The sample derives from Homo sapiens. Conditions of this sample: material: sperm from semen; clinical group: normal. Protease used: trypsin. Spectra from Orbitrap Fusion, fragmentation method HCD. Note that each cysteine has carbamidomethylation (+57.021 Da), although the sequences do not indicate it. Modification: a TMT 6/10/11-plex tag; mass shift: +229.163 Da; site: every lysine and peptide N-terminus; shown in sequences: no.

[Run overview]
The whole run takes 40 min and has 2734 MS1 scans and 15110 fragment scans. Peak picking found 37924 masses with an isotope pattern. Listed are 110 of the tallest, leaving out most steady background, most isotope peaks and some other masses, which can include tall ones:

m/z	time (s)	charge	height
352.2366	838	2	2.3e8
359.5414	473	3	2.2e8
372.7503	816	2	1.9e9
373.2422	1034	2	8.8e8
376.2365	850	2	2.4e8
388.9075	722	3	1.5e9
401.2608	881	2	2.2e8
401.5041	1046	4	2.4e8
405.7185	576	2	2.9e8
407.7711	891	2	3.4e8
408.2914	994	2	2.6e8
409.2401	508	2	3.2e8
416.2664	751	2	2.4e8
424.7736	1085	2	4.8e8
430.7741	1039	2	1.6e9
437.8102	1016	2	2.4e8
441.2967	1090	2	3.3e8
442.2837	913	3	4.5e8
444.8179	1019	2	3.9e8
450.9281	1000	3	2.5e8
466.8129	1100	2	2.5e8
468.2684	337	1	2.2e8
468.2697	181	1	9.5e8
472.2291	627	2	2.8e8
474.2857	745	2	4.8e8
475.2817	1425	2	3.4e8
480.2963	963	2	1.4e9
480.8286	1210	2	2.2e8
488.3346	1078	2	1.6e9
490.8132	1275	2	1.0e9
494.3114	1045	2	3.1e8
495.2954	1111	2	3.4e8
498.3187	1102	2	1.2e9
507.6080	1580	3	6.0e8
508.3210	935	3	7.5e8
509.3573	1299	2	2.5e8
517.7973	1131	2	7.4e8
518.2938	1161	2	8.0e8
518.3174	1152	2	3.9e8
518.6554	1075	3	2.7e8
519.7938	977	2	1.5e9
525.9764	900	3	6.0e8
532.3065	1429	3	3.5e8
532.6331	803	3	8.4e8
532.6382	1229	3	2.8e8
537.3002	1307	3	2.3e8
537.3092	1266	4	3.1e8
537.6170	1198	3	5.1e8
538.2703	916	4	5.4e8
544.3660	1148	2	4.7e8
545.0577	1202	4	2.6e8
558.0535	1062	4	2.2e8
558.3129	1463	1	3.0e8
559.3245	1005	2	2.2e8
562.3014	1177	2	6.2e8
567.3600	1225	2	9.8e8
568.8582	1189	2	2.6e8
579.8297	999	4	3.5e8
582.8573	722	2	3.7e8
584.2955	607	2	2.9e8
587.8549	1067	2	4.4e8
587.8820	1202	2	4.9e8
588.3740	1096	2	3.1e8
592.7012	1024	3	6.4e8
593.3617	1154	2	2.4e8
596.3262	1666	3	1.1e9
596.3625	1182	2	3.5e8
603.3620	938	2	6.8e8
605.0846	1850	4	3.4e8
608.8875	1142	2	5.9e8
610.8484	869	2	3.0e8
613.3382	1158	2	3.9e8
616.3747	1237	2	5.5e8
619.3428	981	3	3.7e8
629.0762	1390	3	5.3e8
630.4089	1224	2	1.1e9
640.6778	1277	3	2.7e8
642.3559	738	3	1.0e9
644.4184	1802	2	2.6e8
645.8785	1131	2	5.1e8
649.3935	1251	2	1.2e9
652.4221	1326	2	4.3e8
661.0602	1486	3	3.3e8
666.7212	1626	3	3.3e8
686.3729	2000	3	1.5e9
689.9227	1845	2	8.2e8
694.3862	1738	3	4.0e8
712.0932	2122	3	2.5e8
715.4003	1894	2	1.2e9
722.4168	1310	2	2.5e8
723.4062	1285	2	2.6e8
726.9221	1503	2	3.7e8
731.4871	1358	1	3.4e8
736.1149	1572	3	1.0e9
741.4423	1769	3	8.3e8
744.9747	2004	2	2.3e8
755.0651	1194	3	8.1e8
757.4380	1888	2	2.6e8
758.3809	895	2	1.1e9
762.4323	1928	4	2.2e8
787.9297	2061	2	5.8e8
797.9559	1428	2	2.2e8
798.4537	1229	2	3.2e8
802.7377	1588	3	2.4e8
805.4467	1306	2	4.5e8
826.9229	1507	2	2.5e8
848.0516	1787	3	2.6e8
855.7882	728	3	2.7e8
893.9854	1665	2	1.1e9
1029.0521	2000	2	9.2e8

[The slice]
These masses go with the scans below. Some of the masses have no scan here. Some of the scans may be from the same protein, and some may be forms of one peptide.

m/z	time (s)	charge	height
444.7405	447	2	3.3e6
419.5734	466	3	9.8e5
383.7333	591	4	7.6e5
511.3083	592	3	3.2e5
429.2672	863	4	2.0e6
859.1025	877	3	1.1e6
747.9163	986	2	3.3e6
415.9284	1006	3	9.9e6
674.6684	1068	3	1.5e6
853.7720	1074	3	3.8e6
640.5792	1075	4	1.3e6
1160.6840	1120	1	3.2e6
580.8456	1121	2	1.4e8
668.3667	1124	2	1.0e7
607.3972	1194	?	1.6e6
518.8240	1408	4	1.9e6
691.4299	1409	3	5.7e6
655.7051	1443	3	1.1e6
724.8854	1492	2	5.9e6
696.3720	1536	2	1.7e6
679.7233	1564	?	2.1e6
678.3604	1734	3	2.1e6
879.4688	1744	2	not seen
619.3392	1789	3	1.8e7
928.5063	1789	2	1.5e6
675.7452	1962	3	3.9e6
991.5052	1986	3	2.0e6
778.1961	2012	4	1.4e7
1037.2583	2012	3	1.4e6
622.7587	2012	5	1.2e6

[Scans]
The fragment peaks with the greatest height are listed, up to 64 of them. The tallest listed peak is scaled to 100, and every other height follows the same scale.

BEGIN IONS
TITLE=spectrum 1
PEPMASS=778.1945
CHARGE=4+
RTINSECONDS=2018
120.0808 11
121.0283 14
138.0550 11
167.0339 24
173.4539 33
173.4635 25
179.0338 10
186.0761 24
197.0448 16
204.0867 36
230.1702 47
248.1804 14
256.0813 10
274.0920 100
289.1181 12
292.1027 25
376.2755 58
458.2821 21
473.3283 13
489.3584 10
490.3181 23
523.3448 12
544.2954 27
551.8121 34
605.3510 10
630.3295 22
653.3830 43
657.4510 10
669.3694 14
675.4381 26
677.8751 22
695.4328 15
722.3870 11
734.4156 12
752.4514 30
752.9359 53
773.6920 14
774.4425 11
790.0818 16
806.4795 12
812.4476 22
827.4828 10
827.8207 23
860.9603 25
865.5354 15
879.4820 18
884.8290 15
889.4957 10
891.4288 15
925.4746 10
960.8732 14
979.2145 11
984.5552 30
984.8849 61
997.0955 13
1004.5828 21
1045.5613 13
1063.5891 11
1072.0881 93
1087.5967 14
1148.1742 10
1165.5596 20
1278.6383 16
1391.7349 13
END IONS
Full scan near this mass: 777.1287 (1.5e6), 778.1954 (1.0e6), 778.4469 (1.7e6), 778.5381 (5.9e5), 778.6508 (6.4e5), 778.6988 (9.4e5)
Suggested sequence: IDGDKDGFVTVDELKDWIK - 99%
Source protein: Calumenin (CALU, O43852)
Ion assignments: imm F (120.0808), cleaved tag (230.1702), y(1) (376.2755), b(2) (458.2821), y(2) (489.3584), b(6)++ (551.8121), b(4) (630.3295), y(3) (675.4381), y(7)++ (695.4328), y(8)++ (752.9359), p-H2O++++ (773.6920), b(16)+++ (812.4476), y(15)+++ (827.4828), y(15)+++ M+1 (827.8207), b(12)++ (860.9603), y(17)+++ (884.8290), b(13)++ (925.4746), y(13)++ (1004.5828)

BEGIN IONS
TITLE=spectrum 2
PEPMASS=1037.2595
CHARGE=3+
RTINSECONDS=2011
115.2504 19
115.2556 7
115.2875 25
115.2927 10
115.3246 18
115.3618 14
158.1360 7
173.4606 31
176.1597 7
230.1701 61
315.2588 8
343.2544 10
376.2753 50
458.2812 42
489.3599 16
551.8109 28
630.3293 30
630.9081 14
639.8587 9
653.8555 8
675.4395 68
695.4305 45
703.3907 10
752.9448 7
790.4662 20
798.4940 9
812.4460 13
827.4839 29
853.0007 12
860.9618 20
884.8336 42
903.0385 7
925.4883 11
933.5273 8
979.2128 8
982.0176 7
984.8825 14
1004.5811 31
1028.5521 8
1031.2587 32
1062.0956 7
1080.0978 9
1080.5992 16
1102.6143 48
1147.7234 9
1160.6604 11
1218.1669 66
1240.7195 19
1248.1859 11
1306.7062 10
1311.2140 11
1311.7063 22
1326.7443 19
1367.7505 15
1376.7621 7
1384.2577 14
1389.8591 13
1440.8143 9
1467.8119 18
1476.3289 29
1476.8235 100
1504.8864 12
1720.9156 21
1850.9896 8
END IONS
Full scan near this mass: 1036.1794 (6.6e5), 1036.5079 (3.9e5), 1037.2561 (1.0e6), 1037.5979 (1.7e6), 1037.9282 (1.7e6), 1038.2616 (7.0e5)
Same neutral mass as scan 1, in a different charge state and at about the same time. Recurring here: scan 1's b(13)++, y(1), y(2), y(3), y(7)++, y(8)++, y(13)++ and y(17)+++.
Suggested sequence: IDGDKDGFVTVDELKDWIK - 99%
Source protein: Calumenin (CALU, O43852)
Ion assignments: cleaved tag (230.1701), a(1) (315.2588), b(1) (343.2544), y(1) (376.2753), b(2) (458.2812), y(2) (489.3599), b(6)++ (551.8109), b(4) (630.3293), y(6)++ (630.9081), b(8)++ (653.8555), y(3) (675.4395), y(7)++ (695.4305), b(9)++ (703.3907), y(8)++ (752.9448), y(4) (790.4662), y(10)++ (853.0007), b(12)++ (860.9618), y(17)+++ (884.8336), b(13)++ (925.4883), b(14)++ (982.0176), y(13)++ (1004.5811), p-H2O+++ (1031.2587), y(14)++ (1062.0956), b(6) (1102.6143), y(5) (1147.7234), b(15)++ (1160.6604), b(16)++ (1218.1669), y(15)++ (1240.7195), b(8) (1306.7062), b(17)++ (1311.2140), b(17)++ M+1 (1311.7063), y(17)++ (1326.7443), b(18)++ (1367.7505), y(18)++ (1384.2577), y(7) (1389.8591), y(8) (1504.8864), b(12) (1720.9156)

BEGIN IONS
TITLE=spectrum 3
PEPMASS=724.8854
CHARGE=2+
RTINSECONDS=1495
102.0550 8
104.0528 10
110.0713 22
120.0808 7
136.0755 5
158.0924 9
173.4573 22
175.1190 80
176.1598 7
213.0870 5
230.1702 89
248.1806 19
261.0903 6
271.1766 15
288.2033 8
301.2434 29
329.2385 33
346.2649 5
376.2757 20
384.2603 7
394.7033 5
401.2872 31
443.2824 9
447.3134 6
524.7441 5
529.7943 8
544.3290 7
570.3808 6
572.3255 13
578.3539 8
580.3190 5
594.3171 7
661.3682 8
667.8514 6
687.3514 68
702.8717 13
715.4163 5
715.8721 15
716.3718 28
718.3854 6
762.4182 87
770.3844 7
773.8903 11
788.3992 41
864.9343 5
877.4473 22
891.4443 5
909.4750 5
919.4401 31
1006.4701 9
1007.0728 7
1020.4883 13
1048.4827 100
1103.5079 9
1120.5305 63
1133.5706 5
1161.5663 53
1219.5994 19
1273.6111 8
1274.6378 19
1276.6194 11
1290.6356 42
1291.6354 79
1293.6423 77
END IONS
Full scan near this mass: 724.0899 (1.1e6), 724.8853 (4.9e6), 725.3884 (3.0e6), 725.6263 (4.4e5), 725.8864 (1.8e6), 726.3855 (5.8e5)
Suggested sequence: VNEDTMELLR - 90%; else VNEDTMELIR - 10%
Source protein: Long-chain fatty acid transport protein 1 (SLC27A1, Q6PCB7) (or a close relative)
Ion assignments (best match): imm E (102.0550), imm M (104.0528), y(1)-NH3 (158.0924), y(1) (175.1190), cleaved tag (230.1702), internal ME (261.0903), y(2)-NH3 (271.1766), y(2) (288.2033), a(1) (301.2434), b(1) (329.2385), y(3)-NH3 (384.2603), y(3) (401.2872), b(2) (443.2824), a(3) (544.3290), b(3) (572.3255), y(5) (661.3682), b(4) (687.3514), p-NH3++ (716.3718), y(6) (762.4182), b(5)-H2O (770.3844), b(5) (788.3992), y(7) (877.4473), a(6) (891.4443), b(6) (919.4401), a(7) (1020.4883), b(7) (1048.4827), y(9)-NH3 (1103.5079), y(9) (1120.5305), a(8) (1133.5706), b(8) (1161.5663)

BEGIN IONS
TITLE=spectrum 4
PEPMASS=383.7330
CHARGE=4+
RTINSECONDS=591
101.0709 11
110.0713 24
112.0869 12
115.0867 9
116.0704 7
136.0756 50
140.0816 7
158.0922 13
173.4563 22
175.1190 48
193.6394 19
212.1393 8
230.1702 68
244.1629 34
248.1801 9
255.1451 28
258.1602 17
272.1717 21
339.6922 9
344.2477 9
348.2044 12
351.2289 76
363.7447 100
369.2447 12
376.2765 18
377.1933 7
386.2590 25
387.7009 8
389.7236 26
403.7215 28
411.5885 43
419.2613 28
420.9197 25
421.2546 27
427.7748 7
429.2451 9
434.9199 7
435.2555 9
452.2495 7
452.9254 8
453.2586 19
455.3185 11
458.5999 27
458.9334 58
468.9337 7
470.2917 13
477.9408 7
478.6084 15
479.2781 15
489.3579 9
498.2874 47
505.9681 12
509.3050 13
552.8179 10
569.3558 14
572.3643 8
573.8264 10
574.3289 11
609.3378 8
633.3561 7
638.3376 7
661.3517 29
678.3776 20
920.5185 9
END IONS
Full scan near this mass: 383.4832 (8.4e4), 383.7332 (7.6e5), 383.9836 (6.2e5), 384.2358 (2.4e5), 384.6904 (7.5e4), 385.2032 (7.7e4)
Suggested sequence: REYQPKPR - 99%
Source protein: Endophilin-A1 (SH3GL2, Q99962)
Ion assignments: imm Q (101.0709), imm R-NH3 (112.0869), imm Y (136.0756), y(1)-NH3 (158.0922), y(1) (175.1190), b(1)++ (193.6394), cleaved tag (230.1702), y(2)-NH3 (255.1451), b(2)++ (258.1602), y(2) (272.1717), b(3)++ (339.6922), y(4)++ (363.7447), b(4)++ (403.7215), y(5)-NH3++ (419.2613), b(6)+++ (420.9197), b(6)+++ M+1 (421.2546), y(5)++ (427.7748), b(5)++ (452.2495), internal PK (455.3185), b(2)-NH3 (498.2874), y(6)++ (509.3050), y(7)++ (573.8264), y(7)++ M+1 (574.3289), b(3)-NH3 (661.3517), b(3) (678.3776)

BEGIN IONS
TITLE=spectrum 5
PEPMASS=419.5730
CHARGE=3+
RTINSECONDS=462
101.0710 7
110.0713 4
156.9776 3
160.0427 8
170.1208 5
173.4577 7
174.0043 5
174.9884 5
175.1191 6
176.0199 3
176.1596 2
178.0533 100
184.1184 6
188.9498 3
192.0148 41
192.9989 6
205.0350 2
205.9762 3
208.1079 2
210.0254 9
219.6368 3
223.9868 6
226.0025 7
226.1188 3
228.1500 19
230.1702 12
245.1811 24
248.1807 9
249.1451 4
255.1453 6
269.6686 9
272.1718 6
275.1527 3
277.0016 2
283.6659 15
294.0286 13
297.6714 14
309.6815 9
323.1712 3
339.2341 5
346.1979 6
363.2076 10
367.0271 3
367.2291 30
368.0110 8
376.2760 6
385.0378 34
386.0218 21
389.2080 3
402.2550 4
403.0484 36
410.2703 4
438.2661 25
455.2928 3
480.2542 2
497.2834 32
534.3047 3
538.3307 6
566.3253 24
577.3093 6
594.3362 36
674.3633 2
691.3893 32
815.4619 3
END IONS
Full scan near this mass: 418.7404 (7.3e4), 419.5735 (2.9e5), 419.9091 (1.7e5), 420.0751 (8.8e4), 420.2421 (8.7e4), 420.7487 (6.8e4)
Suggested sequence: no reliable match

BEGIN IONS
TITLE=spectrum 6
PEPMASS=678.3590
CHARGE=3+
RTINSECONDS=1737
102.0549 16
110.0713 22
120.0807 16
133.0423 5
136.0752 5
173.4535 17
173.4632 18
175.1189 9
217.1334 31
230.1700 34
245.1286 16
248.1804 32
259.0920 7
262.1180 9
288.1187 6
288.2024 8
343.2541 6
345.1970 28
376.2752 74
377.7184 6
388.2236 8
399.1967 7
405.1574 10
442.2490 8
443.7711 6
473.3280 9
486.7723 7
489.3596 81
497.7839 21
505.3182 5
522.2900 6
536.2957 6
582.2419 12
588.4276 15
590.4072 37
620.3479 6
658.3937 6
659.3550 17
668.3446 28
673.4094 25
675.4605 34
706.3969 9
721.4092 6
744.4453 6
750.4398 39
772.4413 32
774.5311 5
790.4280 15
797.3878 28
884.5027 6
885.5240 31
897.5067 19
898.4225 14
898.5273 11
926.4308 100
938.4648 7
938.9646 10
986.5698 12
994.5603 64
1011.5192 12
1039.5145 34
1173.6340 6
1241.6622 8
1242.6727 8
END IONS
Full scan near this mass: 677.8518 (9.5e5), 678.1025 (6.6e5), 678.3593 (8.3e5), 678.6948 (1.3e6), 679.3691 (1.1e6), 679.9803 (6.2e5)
Suggested sequence: DPPEEEIPFCTLK - 99%
Source protein: Ubiquitin-like modifier-activating enzyme 6 (UBA6, A0AVT1)
Ion assignments: imm E (102.0549), imm F (120.0807), imm C(cam) (133.0423), internal PF-CO (217.1334), cleaved tag (230.1700), internal PF (245.1286), internal EE (259.0920), b(1) (345.1970), y(1) (376.2752), internal PFC (405.1574), b(2) (442.2490), y(2) (489.3596), y(6)++ (497.7839), internal PPEEE (582.2419), y(3) (590.4072), b(4) (668.3446), y(4) (750.4398), b(5) (797.3878), y(5) (897.5067), b(6) (926.4308), y(6) (994.5603), a(7) (1011.5192), b(7) (1039.5145)

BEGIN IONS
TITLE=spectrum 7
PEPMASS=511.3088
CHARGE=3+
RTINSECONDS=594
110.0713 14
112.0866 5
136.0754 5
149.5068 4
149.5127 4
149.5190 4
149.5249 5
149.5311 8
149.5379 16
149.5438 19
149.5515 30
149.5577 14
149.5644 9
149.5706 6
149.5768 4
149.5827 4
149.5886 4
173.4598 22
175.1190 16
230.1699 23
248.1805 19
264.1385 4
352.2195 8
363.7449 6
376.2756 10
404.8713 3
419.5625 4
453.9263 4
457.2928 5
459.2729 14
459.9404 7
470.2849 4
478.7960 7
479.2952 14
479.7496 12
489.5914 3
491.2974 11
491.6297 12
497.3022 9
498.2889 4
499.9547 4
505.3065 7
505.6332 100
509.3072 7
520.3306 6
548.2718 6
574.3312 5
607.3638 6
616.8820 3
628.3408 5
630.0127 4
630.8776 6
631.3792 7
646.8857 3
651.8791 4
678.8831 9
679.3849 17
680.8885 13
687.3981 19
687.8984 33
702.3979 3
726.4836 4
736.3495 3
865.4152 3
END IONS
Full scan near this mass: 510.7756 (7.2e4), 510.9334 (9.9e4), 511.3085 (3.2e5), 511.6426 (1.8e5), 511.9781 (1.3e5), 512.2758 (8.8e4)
The same neutral mass as scan 4, in a different charge state and at about the same time. Shared peaks include scan 4's y(1), y(4)++ and y(6)++.
Suggested sequence: REYQPKPR - 90%
Source protein: Endophilin-A1 (SH3GL2, Q99962)
Ion assignments: imm R-NH3 (112.0866), imm Y (136.0754), y(1) (175.1190), cleaved tag (230.1699), y(4)++ (363.7449), b(2)-H2O (497.3022), b(2)-NH3 (498.2889), p-H2O+++ (505.3065), p-NH3+++ (505.6332), y(6)++ (509.3072), b(6)++ (630.8776), b(6)++ M+1 (631.3792), y(4) (726.4836)

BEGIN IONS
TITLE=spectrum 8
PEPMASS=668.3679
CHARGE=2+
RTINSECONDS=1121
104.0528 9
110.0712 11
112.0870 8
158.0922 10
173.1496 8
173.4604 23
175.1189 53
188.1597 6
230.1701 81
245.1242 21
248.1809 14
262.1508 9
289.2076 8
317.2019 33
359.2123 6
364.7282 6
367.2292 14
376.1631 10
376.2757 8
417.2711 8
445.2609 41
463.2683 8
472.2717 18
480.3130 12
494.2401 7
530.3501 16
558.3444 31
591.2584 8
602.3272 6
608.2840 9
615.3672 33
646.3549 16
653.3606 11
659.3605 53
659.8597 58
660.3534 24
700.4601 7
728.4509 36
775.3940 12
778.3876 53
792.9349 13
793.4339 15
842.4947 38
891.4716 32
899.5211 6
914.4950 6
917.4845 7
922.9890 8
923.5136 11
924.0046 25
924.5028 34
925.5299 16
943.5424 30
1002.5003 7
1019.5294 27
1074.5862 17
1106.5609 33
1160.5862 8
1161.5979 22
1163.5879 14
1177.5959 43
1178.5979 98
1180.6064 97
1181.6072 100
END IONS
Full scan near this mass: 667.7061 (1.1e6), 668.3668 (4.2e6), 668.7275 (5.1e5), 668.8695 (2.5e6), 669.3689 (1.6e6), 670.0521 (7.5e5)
Suggested sequence: SQIGLNTMSR - 99%
Source protein: Mitochondria-eating protein (SPATA18, Q8TC71)
Ion assignments: imm M (104.0528), imm R-NH3 (112.0870), y(1)-NH3 (158.0922), y(1) (175.1189), cleaved tag (230.1701), y(2)-NH3 (245.1242), y(2) (262.1508), a(1) (289.2076), b(1) (317.2019), y(3)-NH3 (376.1631), b(2) (445.2609), y(4) (494.2401), a(3) (530.3501), b(3) (558.3444), y(5)-NH3 (591.2584), y(5) (608.2840), b(4) (615.3672), p-H2O++ (659.3605), p-NH3++ (659.8597), a(5) (700.4601), b(5) (728.4509), y(7) (778.3876), b(6) (842.4947), y(8) (891.4716), b(7)-H2O (925.5299), b(7) (943.5424), y(9)-NH3 (1002.5003), y(9) (1019.5294), b(8) (1074.5862)

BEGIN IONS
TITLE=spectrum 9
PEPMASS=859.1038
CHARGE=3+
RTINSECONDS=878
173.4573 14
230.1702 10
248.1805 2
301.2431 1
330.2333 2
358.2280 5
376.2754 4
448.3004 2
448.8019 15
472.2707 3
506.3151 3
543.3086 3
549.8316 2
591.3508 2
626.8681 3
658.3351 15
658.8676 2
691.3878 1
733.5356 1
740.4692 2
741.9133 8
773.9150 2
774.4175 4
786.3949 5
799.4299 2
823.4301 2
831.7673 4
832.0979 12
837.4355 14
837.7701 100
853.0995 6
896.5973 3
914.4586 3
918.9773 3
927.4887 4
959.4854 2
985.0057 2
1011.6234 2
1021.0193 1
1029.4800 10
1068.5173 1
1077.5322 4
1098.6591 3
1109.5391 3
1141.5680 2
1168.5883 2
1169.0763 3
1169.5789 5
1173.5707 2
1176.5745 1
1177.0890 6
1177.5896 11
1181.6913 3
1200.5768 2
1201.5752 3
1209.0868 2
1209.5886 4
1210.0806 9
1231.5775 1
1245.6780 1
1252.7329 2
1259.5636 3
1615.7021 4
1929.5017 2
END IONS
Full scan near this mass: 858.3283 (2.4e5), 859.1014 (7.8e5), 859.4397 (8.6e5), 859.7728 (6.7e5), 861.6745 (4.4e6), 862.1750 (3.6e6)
Suggested sequence: QNADQQDTEAM(ox)SDYKK - 99%
Source protein: Mitochondria-eating protein (SPATA18, Q8TC71)
Ion assignments: cleaved tag (230.1702), a(1) (330.2333), b(1) (358.2280), y(1) (376.2754), y(3)++ (448.8019), b(2) (472.2707), y(4)++ (506.3151), b(3) (543.3086), y(5)++ (549.8316), y(7)-CH4SO++ (626.8681), b(4) (658.3351), y(7)++ (658.8676), y(2) (733.5356), y(9)-CH4SO++ (741.9133), y(9)++ (773.9150), b(5) (786.3949), p-CH4SO+++ (837.7701), p-H2O+++ (853.0995), y(3) (896.5973), b(6) (914.4586), y(12)-CH4SO++ (927.4887), y(12)++ (959.4854), y(4) (1011.6234), b(7) (1029.4800), y(15)-CH4SO++ (1077.5322), y(5) (1098.6591), y(15)++ (1109.5391), y(6)-CH4SO (1181.6913), a(9) (1231.5775), y(7)-CH4SO (1252.7329), b(9) (1259.5636), b(13)-CH4SO (1615.7021)

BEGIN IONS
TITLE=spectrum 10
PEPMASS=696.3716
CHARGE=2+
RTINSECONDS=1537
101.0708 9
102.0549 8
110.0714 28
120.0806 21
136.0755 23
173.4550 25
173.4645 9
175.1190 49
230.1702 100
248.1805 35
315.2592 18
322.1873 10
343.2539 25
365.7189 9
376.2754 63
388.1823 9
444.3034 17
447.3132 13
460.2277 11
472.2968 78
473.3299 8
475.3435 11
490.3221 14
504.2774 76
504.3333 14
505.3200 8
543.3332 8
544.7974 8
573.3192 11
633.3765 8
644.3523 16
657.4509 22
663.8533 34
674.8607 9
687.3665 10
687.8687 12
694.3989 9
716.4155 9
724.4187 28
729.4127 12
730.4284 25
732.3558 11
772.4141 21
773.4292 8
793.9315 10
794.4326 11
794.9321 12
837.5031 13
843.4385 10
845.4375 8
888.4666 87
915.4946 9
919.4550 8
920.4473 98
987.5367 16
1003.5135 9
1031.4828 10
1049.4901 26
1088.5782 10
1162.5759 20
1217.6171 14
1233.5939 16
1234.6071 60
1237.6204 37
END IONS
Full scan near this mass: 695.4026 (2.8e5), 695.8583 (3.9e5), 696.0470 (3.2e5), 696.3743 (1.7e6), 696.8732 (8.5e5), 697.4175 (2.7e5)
Suggested sequence: LEPFGDVTER - 99%
Source protein: Polypeptide N-acetylgalactosaminyltransferase 12 (GALNT12, Q8IXK2)
Ion assignments: imm E (102.0549), imm F (120.0806), y(1) (175.1190), cleaved tag (230.1702), a(1) (315.2592), b(1) (343.2539), y(3)-NH3 (388.1823), a(2) (444.3034), b(2) (472.2968), y(4) (504.2774), p-H2O++ (687.3665), p-H2O++ M+1 (687.8687), b(4) (716.4155), b(6) (888.4666), y(8) (920.4473), b(7) (987.5367), y(9)-H2O (1031.4828), y(9) (1049.4901), b(8) (1088.5782), b(9) (1217.6171)

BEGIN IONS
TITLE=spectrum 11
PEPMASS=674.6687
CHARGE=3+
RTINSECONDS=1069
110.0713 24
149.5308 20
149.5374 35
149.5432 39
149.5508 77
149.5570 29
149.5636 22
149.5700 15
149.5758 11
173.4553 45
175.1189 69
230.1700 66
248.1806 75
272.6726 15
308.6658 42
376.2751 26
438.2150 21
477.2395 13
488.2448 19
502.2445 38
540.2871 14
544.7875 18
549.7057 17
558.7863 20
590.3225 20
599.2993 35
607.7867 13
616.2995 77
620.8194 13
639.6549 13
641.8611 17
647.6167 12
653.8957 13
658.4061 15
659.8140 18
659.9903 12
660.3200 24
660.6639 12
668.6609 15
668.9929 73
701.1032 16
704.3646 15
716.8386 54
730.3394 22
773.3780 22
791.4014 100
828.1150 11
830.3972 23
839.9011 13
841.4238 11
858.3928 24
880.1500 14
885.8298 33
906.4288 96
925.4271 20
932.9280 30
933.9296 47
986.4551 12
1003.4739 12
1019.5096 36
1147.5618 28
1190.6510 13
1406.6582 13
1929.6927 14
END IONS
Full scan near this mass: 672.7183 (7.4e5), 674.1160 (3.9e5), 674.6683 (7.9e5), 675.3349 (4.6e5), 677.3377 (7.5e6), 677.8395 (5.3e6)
Suggested sequence: DRDMQQLDSNLNSTR - 99%
Source protein: Mitochondria-eating protein (SPATA18, Q8TC71)
Ion assignments: y(1) (175.1189), cleaved tag (230.1700), b(3)++ (308.6658), b(5)++ (438.2150), y(4) (477.2395), b(6)++ (502.2445), b(7)++ (558.7863), y(5) (590.3225), b(3)-NH3 (599.2993), b(8)-NH3++ (607.7867), b(8)++ (616.2995), b(9)++ (659.8140), b(9)++ M+1 (660.3200), p-H2O+++ (668.6609), p-NH3+++ (668.9929), y(6) (704.3646), b(10)++ (716.8386), b(4)-NH3 (730.3394), b(11)++ (773.3780), y(7) (791.4014), b(12)++ (830.3972), b(5)-NH3 (858.3928), y(8) (906.4288), b(6)-NH3 (986.4551), b(6) (1003.4739), y(9) (1019.5096), y(10) (1147.5618), y(12) (1406.6582)

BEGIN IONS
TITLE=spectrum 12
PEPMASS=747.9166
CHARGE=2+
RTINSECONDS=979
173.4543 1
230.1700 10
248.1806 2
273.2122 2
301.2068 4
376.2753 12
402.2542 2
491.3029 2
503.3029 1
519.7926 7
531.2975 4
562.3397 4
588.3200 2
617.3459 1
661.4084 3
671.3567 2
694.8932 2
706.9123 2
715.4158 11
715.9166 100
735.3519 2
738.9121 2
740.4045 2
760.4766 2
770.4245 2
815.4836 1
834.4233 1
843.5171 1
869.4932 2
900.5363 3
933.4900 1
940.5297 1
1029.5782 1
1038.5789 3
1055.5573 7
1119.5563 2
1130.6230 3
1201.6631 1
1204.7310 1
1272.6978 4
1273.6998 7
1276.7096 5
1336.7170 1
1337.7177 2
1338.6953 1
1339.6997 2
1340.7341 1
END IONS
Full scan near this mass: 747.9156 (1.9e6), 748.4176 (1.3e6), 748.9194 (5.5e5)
Suggested sequence: ATEGM(ox)VVADK - 99%
Source protein: Proteasome subunit beta type-7 (PSMB7, Q99436)
Ion assignments: cleaved tag (230.1700), a(1) (273.2122), b(1) (301.2068), y(1) (376.2753), b(2) (402.2542), y(2) (491.3029), a(3) (503.3029), b(3) (531.2975), y(3) (562.3397), b(4) (588.3200), y(4) (661.4084), b(5)-CH4SO (671.3567), p-CH4SO++ (715.9166), b(5) (735.3519), p-H2O++ (738.9121), y(5) (760.4766), b(6)-CH4SO (770.4245), b(6) (834.4233), y(6)-CH4SO (843.5171), b(7)-CH4SO (869.4932), y(7)-CH4SO (900.5363), b(7) (933.4900), b(8)-CH4SO (940.5297), y(8)-CH4SO (1029.5782), b(9)-CH4SO (1055.5573), b(9) (1119.5563), y(9)-CH4SO (1130.6230)

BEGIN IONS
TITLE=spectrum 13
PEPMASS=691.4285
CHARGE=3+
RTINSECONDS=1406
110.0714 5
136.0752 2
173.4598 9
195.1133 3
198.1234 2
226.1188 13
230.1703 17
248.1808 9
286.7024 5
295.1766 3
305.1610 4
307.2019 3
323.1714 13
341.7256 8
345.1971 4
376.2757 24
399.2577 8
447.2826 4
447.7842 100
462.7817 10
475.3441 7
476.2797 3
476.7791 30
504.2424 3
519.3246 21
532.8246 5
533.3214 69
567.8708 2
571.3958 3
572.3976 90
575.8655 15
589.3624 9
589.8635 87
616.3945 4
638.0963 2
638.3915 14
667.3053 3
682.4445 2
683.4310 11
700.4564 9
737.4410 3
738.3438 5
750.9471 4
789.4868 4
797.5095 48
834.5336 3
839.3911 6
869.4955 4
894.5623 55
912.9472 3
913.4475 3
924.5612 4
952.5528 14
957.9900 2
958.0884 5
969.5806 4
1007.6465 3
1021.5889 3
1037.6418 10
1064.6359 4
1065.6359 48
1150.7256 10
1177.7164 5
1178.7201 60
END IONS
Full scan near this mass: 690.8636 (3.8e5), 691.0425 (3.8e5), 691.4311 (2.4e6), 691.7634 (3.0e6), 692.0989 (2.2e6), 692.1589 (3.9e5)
Suggested sequence: DKSYLLPPQPVK - 99%
Source protein: Calcipressin-3 (RCAN3, Q9UKA8)
Ion assignments: imm Y (136.0752), internal PP (195.1133), internal PQ-CO (198.1234), internal PQ (226.1188), cleaved tag (230.1703), y(3)++ (286.7024), internal PPQ (323.1714), b(1) (345.1971), y(1) (376.2757), y(5)++ (399.2577), y(6)++ (447.7842), y(2) (475.3441), b(4)++ (476.7791), b(5)++ (533.3214), y(3) (572.3976), b(6)++ (589.8635), b(7)++ (638.3915), y(4)-H2O (682.4445), y(4)-NH3 (683.4310), y(4) (700.4564), b(9)++ (750.9471), b(3) (789.4868), y(5) (797.5095), y(6) (894.5623), a(4) (924.5612), b(4) (952.5528), y(7) (1007.6465), a(5) (1037.6418), b(5) (1065.6359), a(6) (1150.7256), b(6) (1178.7201)

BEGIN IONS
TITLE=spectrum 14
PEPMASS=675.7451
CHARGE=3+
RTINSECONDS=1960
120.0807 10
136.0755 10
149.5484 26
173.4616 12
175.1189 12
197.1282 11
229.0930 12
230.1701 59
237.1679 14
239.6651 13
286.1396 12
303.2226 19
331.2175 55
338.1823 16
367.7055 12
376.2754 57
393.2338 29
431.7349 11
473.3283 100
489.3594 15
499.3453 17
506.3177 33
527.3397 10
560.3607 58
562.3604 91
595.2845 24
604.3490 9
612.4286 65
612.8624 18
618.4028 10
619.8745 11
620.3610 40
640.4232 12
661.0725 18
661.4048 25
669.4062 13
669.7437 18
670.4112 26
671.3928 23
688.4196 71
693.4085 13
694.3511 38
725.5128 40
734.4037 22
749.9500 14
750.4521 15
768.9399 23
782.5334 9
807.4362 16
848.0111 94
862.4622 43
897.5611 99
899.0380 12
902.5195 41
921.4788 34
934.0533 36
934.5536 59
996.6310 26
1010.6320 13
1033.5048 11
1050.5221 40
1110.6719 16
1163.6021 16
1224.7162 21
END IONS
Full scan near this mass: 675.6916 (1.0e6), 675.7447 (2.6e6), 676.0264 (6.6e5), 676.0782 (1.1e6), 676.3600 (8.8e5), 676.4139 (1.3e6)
Suggested sequence: VLGILGDVNNIQSPK - 99%
Source protein: Ral GTPase-activating protein subunit alpha-2 (RALGAPA2, Q2PPJ7)
Ion assignments: cleaved tag (230.1701), y(2)++ (237.1679), internal LGD (286.1396), y(1) (376.2754), y(2) (473.3283), b(3) (499.3453), y(3) (560.3607), b(4) (612.4286), p-H2O+++ (669.7437), y(4)-H2O (670.4112), y(4)-NH3 (671.3928), y(4) (688.4196), b(5) (725.5128), b(6) (782.5334), b(7) (897.5611), b(8) (996.6310), b(9) (1110.6719), b(10) (1224.7162)

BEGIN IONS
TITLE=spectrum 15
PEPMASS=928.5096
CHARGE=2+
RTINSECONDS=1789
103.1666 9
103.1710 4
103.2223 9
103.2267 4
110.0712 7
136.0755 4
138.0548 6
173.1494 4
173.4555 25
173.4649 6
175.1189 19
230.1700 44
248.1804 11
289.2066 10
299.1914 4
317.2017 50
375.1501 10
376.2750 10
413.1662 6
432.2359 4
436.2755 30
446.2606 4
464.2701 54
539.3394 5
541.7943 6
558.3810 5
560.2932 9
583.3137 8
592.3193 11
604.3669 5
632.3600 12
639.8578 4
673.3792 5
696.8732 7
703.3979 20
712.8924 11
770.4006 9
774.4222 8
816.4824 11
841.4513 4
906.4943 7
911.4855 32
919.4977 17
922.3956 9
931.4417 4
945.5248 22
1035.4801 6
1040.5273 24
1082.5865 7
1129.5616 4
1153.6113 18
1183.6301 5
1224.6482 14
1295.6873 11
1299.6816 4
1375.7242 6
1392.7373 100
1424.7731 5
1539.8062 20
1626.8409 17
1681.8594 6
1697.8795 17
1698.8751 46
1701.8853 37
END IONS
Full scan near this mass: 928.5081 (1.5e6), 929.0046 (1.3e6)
Suggested sequence: SFPAAIEHTIQWAR - 99%
Source protein: Ubiquitin-like modifier-activating enzyme 6 (UBA6, A0AVT1)
Ion assignments: imm H (110.0712), y(1) (175.1189), cleaved tag (230.1700), a(1) (289.2066), b(1) (317.2017), y(3) (432.2359), a(2) (436.2755), b(2)-H2O (446.2606), b(2) (464.2701), b(8)++ (541.7943), y(4) (560.2932), b(9)-H2O++ (583.3137), b(9)++ (592.3193), a(4) (604.3669), b(4) (632.3600), b(10)-H2O++ (639.8578), y(5) (673.3792), y(12)++ (696.8732), b(5) (703.3979), b(11)++ (712.8924), y(13)++ (770.4006), y(6) (774.4222), b(6) (816.4824), b(13)++ (841.4513), y(7) (911.4855), p-H2O++ (919.4977), b(7) (945.5248), y(8) (1040.5273), b(8) (1082.5865), y(9) (1153.6113), b(9) (1183.6301), y(10) (1224.6482), y(11) (1295.6873), y(12) (1392.7373), b(11) (1424.7731), y(13) (1539.8062)

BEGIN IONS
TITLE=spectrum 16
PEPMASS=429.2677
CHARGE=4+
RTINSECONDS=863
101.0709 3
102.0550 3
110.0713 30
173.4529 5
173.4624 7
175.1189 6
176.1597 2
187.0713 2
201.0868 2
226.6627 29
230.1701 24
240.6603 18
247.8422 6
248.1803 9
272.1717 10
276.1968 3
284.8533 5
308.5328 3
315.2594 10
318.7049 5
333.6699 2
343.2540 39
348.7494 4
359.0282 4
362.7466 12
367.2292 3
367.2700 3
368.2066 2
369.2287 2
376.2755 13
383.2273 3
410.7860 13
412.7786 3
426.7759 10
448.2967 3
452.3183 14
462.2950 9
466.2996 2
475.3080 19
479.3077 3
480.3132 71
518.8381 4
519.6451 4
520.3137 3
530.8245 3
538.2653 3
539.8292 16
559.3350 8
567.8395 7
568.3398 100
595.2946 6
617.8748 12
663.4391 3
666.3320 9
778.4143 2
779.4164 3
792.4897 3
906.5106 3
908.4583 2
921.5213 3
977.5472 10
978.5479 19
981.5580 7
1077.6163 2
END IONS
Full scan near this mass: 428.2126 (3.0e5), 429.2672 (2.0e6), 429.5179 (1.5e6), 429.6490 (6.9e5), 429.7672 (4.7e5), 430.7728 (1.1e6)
Suggested sequence: LHVGEESKK - 99%
Source protein: Phosphatidylinositol 5-phosphate 4-kinase type-2 beta (PIP4K2B, P78356)
Ion assignments: imm E (102.0550), imm H (110.0713), internal GE (187.0713), cleaved tag (230.1701), b(2)++ (240.6603), a(1) (315.2594), b(4)++ (318.7049), b(1) (343.2540), y(2)++ (367.2700), y(1) (376.2755), b(5)++ (383.2273), y(3)++ (410.7860), a(2) (452.3183), y(4)-H2O++ (466.2996), y(4)++ (475.3080), b(2) (480.3132), y(5)-H2O++ (530.8245), y(5)++ (539.8292), y(6)-H2O++ (559.3350), y(6)++ (568.3398), y(7)++ (617.8748)

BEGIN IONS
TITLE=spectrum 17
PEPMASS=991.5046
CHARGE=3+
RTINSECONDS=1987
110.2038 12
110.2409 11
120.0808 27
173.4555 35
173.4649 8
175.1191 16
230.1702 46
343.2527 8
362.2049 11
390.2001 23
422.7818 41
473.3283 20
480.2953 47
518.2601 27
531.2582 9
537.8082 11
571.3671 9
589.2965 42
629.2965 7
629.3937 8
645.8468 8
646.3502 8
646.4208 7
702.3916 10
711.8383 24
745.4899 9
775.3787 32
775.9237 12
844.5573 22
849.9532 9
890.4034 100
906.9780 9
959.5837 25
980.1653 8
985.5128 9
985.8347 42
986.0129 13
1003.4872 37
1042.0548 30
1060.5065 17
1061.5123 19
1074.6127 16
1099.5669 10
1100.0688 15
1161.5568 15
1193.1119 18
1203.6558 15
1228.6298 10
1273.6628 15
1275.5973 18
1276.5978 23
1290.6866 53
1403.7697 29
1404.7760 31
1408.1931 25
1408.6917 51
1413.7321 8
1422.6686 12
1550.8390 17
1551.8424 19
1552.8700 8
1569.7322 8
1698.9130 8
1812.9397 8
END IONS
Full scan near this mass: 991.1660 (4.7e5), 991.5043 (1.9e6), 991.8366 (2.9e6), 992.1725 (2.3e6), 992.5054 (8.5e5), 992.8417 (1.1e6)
Suggested sequence: CQAWDLGTNFFLSEDDVVNKR - 99%
Source protein: Ubiquitin-like modifier-activating enzyme 6 (UBA6, A0AVT1)
Ion assignments: imm F (120.0808), y(1) (175.1191), cleaved tag (230.1702), a(1) (362.2049), b(1) (390.2001), y(5)++ (422.7818), y(6)++ (480.2953), b(2) (518.2601), y(7)++ (537.8082), b(3) (589.2965), y(3)-NH3 (629.3937), y(9)++ (645.8468), y(9)++ M+1 (646.3502), y(3) (646.4208), y(10)++ (702.3916), y(4) (745.4899), b(4) (775.3787), y(11)++ (775.9237), y(5) (844.5573), b(5) (890.4034), y(6) (959.5837), y(15)++ (985.5128), p-NH3+++ (985.8347), y(15)++ M+1 (986.0129), b(6) (1003.4872), y(16)++ (1042.0548), b(7) (1060.5065), b(7) M+1 (1061.5123), y(7) (1074.6127), y(17)++ (1099.5669), y(17)++ M+1 (1100.0688), b(8) (1161.5568), y(8) (1203.6558), y(9)-NH3 (1273.6628), b(9) (1275.5973), b(9) M+1 (1276.5978), y(9) (1290.6866), y(10) (1403.7697), y(10) M+1 (1404.7760), b(10) (1422.6686), y(11) (1550.8390), y(11) M+1 (1551.8424), b(11) (1569.7322)

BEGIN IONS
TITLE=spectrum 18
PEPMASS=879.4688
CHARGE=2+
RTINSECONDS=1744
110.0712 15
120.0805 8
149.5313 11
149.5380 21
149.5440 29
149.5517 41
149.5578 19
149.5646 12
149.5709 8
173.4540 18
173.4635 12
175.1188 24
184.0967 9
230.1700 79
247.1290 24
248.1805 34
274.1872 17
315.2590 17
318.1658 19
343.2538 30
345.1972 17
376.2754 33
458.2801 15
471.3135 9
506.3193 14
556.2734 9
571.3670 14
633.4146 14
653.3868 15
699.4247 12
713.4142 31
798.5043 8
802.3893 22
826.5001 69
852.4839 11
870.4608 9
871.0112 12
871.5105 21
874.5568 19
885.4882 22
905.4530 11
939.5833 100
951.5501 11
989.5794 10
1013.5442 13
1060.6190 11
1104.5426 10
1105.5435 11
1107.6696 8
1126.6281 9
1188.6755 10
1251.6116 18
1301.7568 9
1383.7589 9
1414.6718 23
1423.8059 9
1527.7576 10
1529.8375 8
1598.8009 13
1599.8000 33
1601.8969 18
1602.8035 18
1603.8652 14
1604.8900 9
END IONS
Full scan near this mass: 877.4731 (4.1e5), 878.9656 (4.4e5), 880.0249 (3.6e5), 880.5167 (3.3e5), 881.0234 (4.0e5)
Suggested sequence: LYFAQVQMSGEVR at M+1 - 99%
Source protein: Calcipressin-3 (RCAN3, Q9UKA8)
Ion assignments: imm F (120.0805), y(1) (175.1188), cleaved tag (230.1700), y(2) (274.1872), a(1) (315.2590), b(1) (343.2538), b(2) (506.3193), b(3) (653.3868), b(5) (852.4839), p-NH3++ (870.4608), y(8) (905.4530), b(6) (951.5501), y(10) (1104.5426), y(10) M+1 (1105.5435), y(11) (1251.6116), y(12) (1414.6718)

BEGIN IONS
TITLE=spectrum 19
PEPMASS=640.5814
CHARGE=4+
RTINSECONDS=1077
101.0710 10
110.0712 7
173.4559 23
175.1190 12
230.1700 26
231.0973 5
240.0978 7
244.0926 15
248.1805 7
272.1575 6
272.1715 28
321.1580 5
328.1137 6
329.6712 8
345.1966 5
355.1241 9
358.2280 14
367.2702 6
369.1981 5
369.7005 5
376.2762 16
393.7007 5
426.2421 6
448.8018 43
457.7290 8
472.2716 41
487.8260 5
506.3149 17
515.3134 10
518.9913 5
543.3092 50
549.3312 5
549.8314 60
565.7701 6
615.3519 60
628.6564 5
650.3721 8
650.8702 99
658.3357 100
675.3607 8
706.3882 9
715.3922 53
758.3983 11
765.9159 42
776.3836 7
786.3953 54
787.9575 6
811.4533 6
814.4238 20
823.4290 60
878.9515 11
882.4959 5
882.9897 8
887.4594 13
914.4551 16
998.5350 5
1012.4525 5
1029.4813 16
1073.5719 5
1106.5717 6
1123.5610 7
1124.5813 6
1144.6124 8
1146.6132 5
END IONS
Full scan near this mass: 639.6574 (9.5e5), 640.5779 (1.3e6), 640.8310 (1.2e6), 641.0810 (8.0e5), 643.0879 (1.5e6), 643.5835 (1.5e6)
Against scan 9, this peptide measures about 15.99 Da lighter. The peaks in common include scan 9's b(4), b(5), b(6), b(7), y(1), y(3)++, y(4)++ and y(5)++. Moved by the same mass, divided by the ion's charge: that scan's y(7)++ to 650.8702, y(9)++ to 765.9159.
Suggested sequence: QNADQQDTEAMSDYKK - 99%
Source protein: Mitochondria-eating protein (SPATA18, Q8TC71)
Ion assignments: imm Q (101.0710), cleaved tag (230.1700), internal TE (231.0973), internal DQ (244.0926), b(1) (358.2280), y(2)++ (367.2702), y(1) (376.2762), y(3)++ (448.8018), b(2) (472.2716), y(4)++ (506.3149), a(3) (515.3134), b(3) (543.3092), y(5)++ (549.8314), y(6)++ (615.3519), y(7)++ (650.8702), b(4) (658.3357), y(8)-H2O++ (706.3882), y(8)++ (715.3922), a(5) (758.3983), y(9)++ (765.9159), b(5) (786.3953), y(10)-H2O++ (814.4238), y(10)++ (823.4290), y(11)-NH3++ (878.9515), y(11)++ (887.4594), b(6) (914.4551), b(7)-NH3 (1012.4525), b(7) (1029.4813)

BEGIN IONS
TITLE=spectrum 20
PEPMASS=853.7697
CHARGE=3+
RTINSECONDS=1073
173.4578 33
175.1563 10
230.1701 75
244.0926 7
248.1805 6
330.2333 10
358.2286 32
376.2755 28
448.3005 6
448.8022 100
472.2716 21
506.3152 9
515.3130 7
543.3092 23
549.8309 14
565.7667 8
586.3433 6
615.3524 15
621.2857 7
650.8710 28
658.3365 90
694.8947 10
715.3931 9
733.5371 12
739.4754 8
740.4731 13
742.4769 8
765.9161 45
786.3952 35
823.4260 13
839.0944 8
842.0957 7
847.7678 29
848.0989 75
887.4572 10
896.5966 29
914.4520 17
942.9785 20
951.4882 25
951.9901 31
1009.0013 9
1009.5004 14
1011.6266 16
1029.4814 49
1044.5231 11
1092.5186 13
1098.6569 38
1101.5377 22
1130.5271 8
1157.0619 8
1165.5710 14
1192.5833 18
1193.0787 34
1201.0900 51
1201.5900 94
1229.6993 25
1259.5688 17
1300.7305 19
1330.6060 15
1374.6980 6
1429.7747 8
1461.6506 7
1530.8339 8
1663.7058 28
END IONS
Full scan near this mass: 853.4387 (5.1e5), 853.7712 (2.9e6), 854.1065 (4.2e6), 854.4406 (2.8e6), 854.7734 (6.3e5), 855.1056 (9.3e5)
Same neutral mass as scan 19, in a different charge state and at about the same time. Shared peaks include scan 19's y(4)++, y(5)++, y(6)++, y(7)++, y(8)++, y(9)++, y(10)++ and y(11)++.
Suggested sequence: QNADQQDTEAMSDYKK - 99%
Source protein: Mitochondria-eating protein (SPATA18, Q8TC71)
Ion assignments: cleaved tag (230.1701), internal DQ (244.0926), a(1) (330.2333), b(1) (358.2286), y(1) (376.2755), y(3)++ (448.8022), b(2) (472.2716), y(4)++ (506.3152), a(3) (515.3130), b(3) (543.3092), y(5)++ (549.8309), y(6)++ (615.3524), y(7)++ (650.8710), b(4) (658.3365), y(8)++ (715.3931), y(2) (733.5371), y(9)++ (765.9161), b(5) (786.3952), y(10)++ (823.4260), p-H2O+++ (847.7678), p-NH3+++ (848.0989), y(11)++ (887.4572), y(3) (896.5966), b(6) (914.4520), y(12)-NH3++ (942.9785), y(12)++ (951.4882), y(12)++ M+1 (951.9901), y(13)++ (1009.0013), y(13)++ M+1 (1009.5004), y(4) (1011.6266), b(7) (1029.4814), y(14)++ (1044.5231), b(15)++ (1092.5186), y(5) (1098.6569), y(15)++ (1101.5377), b(8) (1130.5271), y(6) (1229.6993), b(9) (1259.5688), y(7) (1300.7305), b(10) (1330.6060), y(8) (1429.7747), b(11) (1461.6506), y(9) (1530.8339), b(13) (1663.7058)

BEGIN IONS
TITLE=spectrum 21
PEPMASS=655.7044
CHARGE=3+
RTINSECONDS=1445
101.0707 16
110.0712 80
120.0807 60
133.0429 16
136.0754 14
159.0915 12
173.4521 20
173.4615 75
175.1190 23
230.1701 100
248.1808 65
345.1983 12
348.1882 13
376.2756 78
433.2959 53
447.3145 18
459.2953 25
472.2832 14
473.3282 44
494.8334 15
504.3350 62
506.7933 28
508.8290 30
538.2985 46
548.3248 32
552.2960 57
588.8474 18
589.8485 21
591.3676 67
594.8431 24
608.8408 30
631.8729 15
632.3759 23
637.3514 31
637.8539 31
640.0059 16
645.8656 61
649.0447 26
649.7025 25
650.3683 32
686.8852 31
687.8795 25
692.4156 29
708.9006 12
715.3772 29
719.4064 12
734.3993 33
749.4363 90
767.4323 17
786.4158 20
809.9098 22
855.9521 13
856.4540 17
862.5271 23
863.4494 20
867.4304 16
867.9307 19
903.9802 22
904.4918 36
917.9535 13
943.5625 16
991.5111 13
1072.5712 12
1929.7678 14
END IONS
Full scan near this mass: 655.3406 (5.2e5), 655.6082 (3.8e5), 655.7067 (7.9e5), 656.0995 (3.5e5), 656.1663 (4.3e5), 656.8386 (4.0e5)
Suggested sequence: REPLAFCLGTSGAK - 99%
Source protein: Long-chain fatty acid transport protein 1 (SLC27A1, Q6PCB7)
Ion assignments: imm F (120.0807), imm C(cam) (133.0429), cleaved tag (230.1701), y(1) (376.2756), y(2) (447.3145), b(6)++ (472.2832), y(3) (504.3350), b(7)++ (552.2960), y(4) (591.3676), b(8)++ (608.8408), b(9)++ (637.3514), b(9)++ M+1 (637.8539), p-H2O+++ (649.7025), b(10)++ (687.8795), y(5) (692.4156), y(6) (749.4363), b(13)-H2O++ (786.4158), y(7) (862.5271), b(6) (943.5625)

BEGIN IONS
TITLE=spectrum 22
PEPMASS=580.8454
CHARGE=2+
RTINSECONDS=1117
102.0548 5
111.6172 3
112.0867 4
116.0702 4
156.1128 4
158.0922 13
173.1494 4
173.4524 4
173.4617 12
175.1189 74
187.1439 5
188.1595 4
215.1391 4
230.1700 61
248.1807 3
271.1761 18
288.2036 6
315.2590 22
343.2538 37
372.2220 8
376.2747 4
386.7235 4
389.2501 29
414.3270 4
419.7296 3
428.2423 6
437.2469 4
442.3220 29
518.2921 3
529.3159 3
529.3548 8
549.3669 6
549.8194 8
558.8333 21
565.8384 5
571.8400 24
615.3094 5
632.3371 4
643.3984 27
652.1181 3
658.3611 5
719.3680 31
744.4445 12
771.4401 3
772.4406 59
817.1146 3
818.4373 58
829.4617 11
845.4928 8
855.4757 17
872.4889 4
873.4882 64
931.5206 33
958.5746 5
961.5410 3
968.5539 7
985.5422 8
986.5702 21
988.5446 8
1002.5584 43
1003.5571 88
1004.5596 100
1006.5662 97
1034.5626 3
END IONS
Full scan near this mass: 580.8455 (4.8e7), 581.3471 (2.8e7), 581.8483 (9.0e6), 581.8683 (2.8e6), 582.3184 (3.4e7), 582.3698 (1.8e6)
Suggested sequence: LVSNETLR - 99%
Source protein: Mitochondria-eating protein (SPATA18, Q8TC71)
Ion assignments: imm E (102.0548), imm R-NH3 (112.0867), y(1)-NH3 (158.0922), y(1) (175.1189), internal TL-CO (187.1439), internal TL (215.1391), cleaved tag (230.1700), y(2)-NH3 (271.1761), y(2) (288.2036), a(1) (315.2590), b(1) (343.2538), y(3)-NH3 (372.2220), y(3) (389.2501), a(2) (414.3270), b(2) (442.3220), y(4) (518.2921), b(3) (529.3548), p-H2O++ (571.8400), y(5)-NH3 (615.3094), y(5) (632.3371), b(4) (643.3984), y(6) (719.3680), a(5) (744.4445), b(5) (772.4406), y(7) (818.4373), a(6) (845.4928), b(6)-H2O (855.4757), b(6) (873.4882), a(7) (958.5746), b(7)-H2O (968.5539), b(7) (986.5702)

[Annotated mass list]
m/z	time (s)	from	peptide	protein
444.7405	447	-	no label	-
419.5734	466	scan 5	no label	-
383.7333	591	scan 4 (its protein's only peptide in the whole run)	REYQPKPR	SH3GL2 (rests on one peptide)
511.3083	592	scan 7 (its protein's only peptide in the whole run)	REYQPKPR	SH3GL2 (rests on one peptide)
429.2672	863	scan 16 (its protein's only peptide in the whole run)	LHVGEESKK	PIP4K2B (rests on one peptide)
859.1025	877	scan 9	QNADQQDTEAM(ox)SDYKK	SPATA18
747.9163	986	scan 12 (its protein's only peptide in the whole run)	ATEGM(ox)VVADK	PSMB7 (rests on one peptide)
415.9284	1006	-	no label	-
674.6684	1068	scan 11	DRDMQQLDSNLNSTR	SPATA18
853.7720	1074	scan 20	QNADQQDTEAMSDYKK	SPATA18
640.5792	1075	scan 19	QNADQQDTEAMSDYKK	SPATA18
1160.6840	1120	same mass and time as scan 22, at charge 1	LVSNETLR	SPATA18
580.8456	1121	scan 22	LVSNETLR	SPATA18
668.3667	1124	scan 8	SQIGLNTMSR	SPATA18
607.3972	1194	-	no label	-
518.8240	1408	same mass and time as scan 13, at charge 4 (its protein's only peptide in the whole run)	DKSYLLPPQPVK	RCAN3 (rests on one peptide)
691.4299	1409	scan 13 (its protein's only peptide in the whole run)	DKSYLLPPQPVK	RCAN3 (rests on one peptide)
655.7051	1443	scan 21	REPLAFCLGTSGAK	SLC27A1
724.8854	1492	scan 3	VNEDTMELLR	SLC27A1 (or a close relative)
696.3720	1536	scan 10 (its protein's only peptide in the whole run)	LEPFGDVTER	GALNT12 (rests on one peptide)
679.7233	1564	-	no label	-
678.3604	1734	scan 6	DPPEEEIPFCTLK	UBA6
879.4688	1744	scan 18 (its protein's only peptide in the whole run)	LYFAQVQMSGEVR at M+1	RCAN3 (rests on one peptide)
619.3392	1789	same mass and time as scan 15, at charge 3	SFPAAIEHTIQWAR	UBA6
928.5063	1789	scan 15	SFPAAIEHTIQWAR	UBA6
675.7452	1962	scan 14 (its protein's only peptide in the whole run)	VLGILGDVNNIQSPK	RALGAPA2 (rests on one peptide)
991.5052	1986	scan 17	CQAWDLGTNFFLSEDDVVNKR	UBA6
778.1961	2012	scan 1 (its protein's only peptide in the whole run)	IDGDKDGFVTVDELKDWIK	CALU (rests on one peptide)
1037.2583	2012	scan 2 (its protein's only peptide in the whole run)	IDGDKDGFVTVDELKDWIK	CALU (rests on one peptide)
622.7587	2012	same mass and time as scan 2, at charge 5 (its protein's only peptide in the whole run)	IDGDKDGFVTVDELKDWIK	CALU (rests on one peptide)

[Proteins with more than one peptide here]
- Scans 3 and 21: 2 peptides of Long-chain fatty acid transport protein 1 (SLC27A1, Q6PCB7). These scans cover residues 164-177 and 424-433 of its 646 residues. 1 of the peptides could also come from a close relative.
- Scans 6, 15 and 17: 3 peptides of Ubiquitin-like modifier-activating enzyme 6 (UBA6, A0AVT1). These scans cover residues 96-116 and 616-642 of its 1052 residues.
- Scans 8, 9, 11, 19, 20 and 22: 4 peptides of Mitochondria-eating protein (SPATA18, Q8TC71). These scans cover residues 8-15, 118-132, 216-231 and 515-524 of its 538 residues.
- Scans 13 and 18: 2 peptides of Calcipressin-3 (RCAN3, Q9UKA8). These scans cover residues 119-143 of its 241 residues.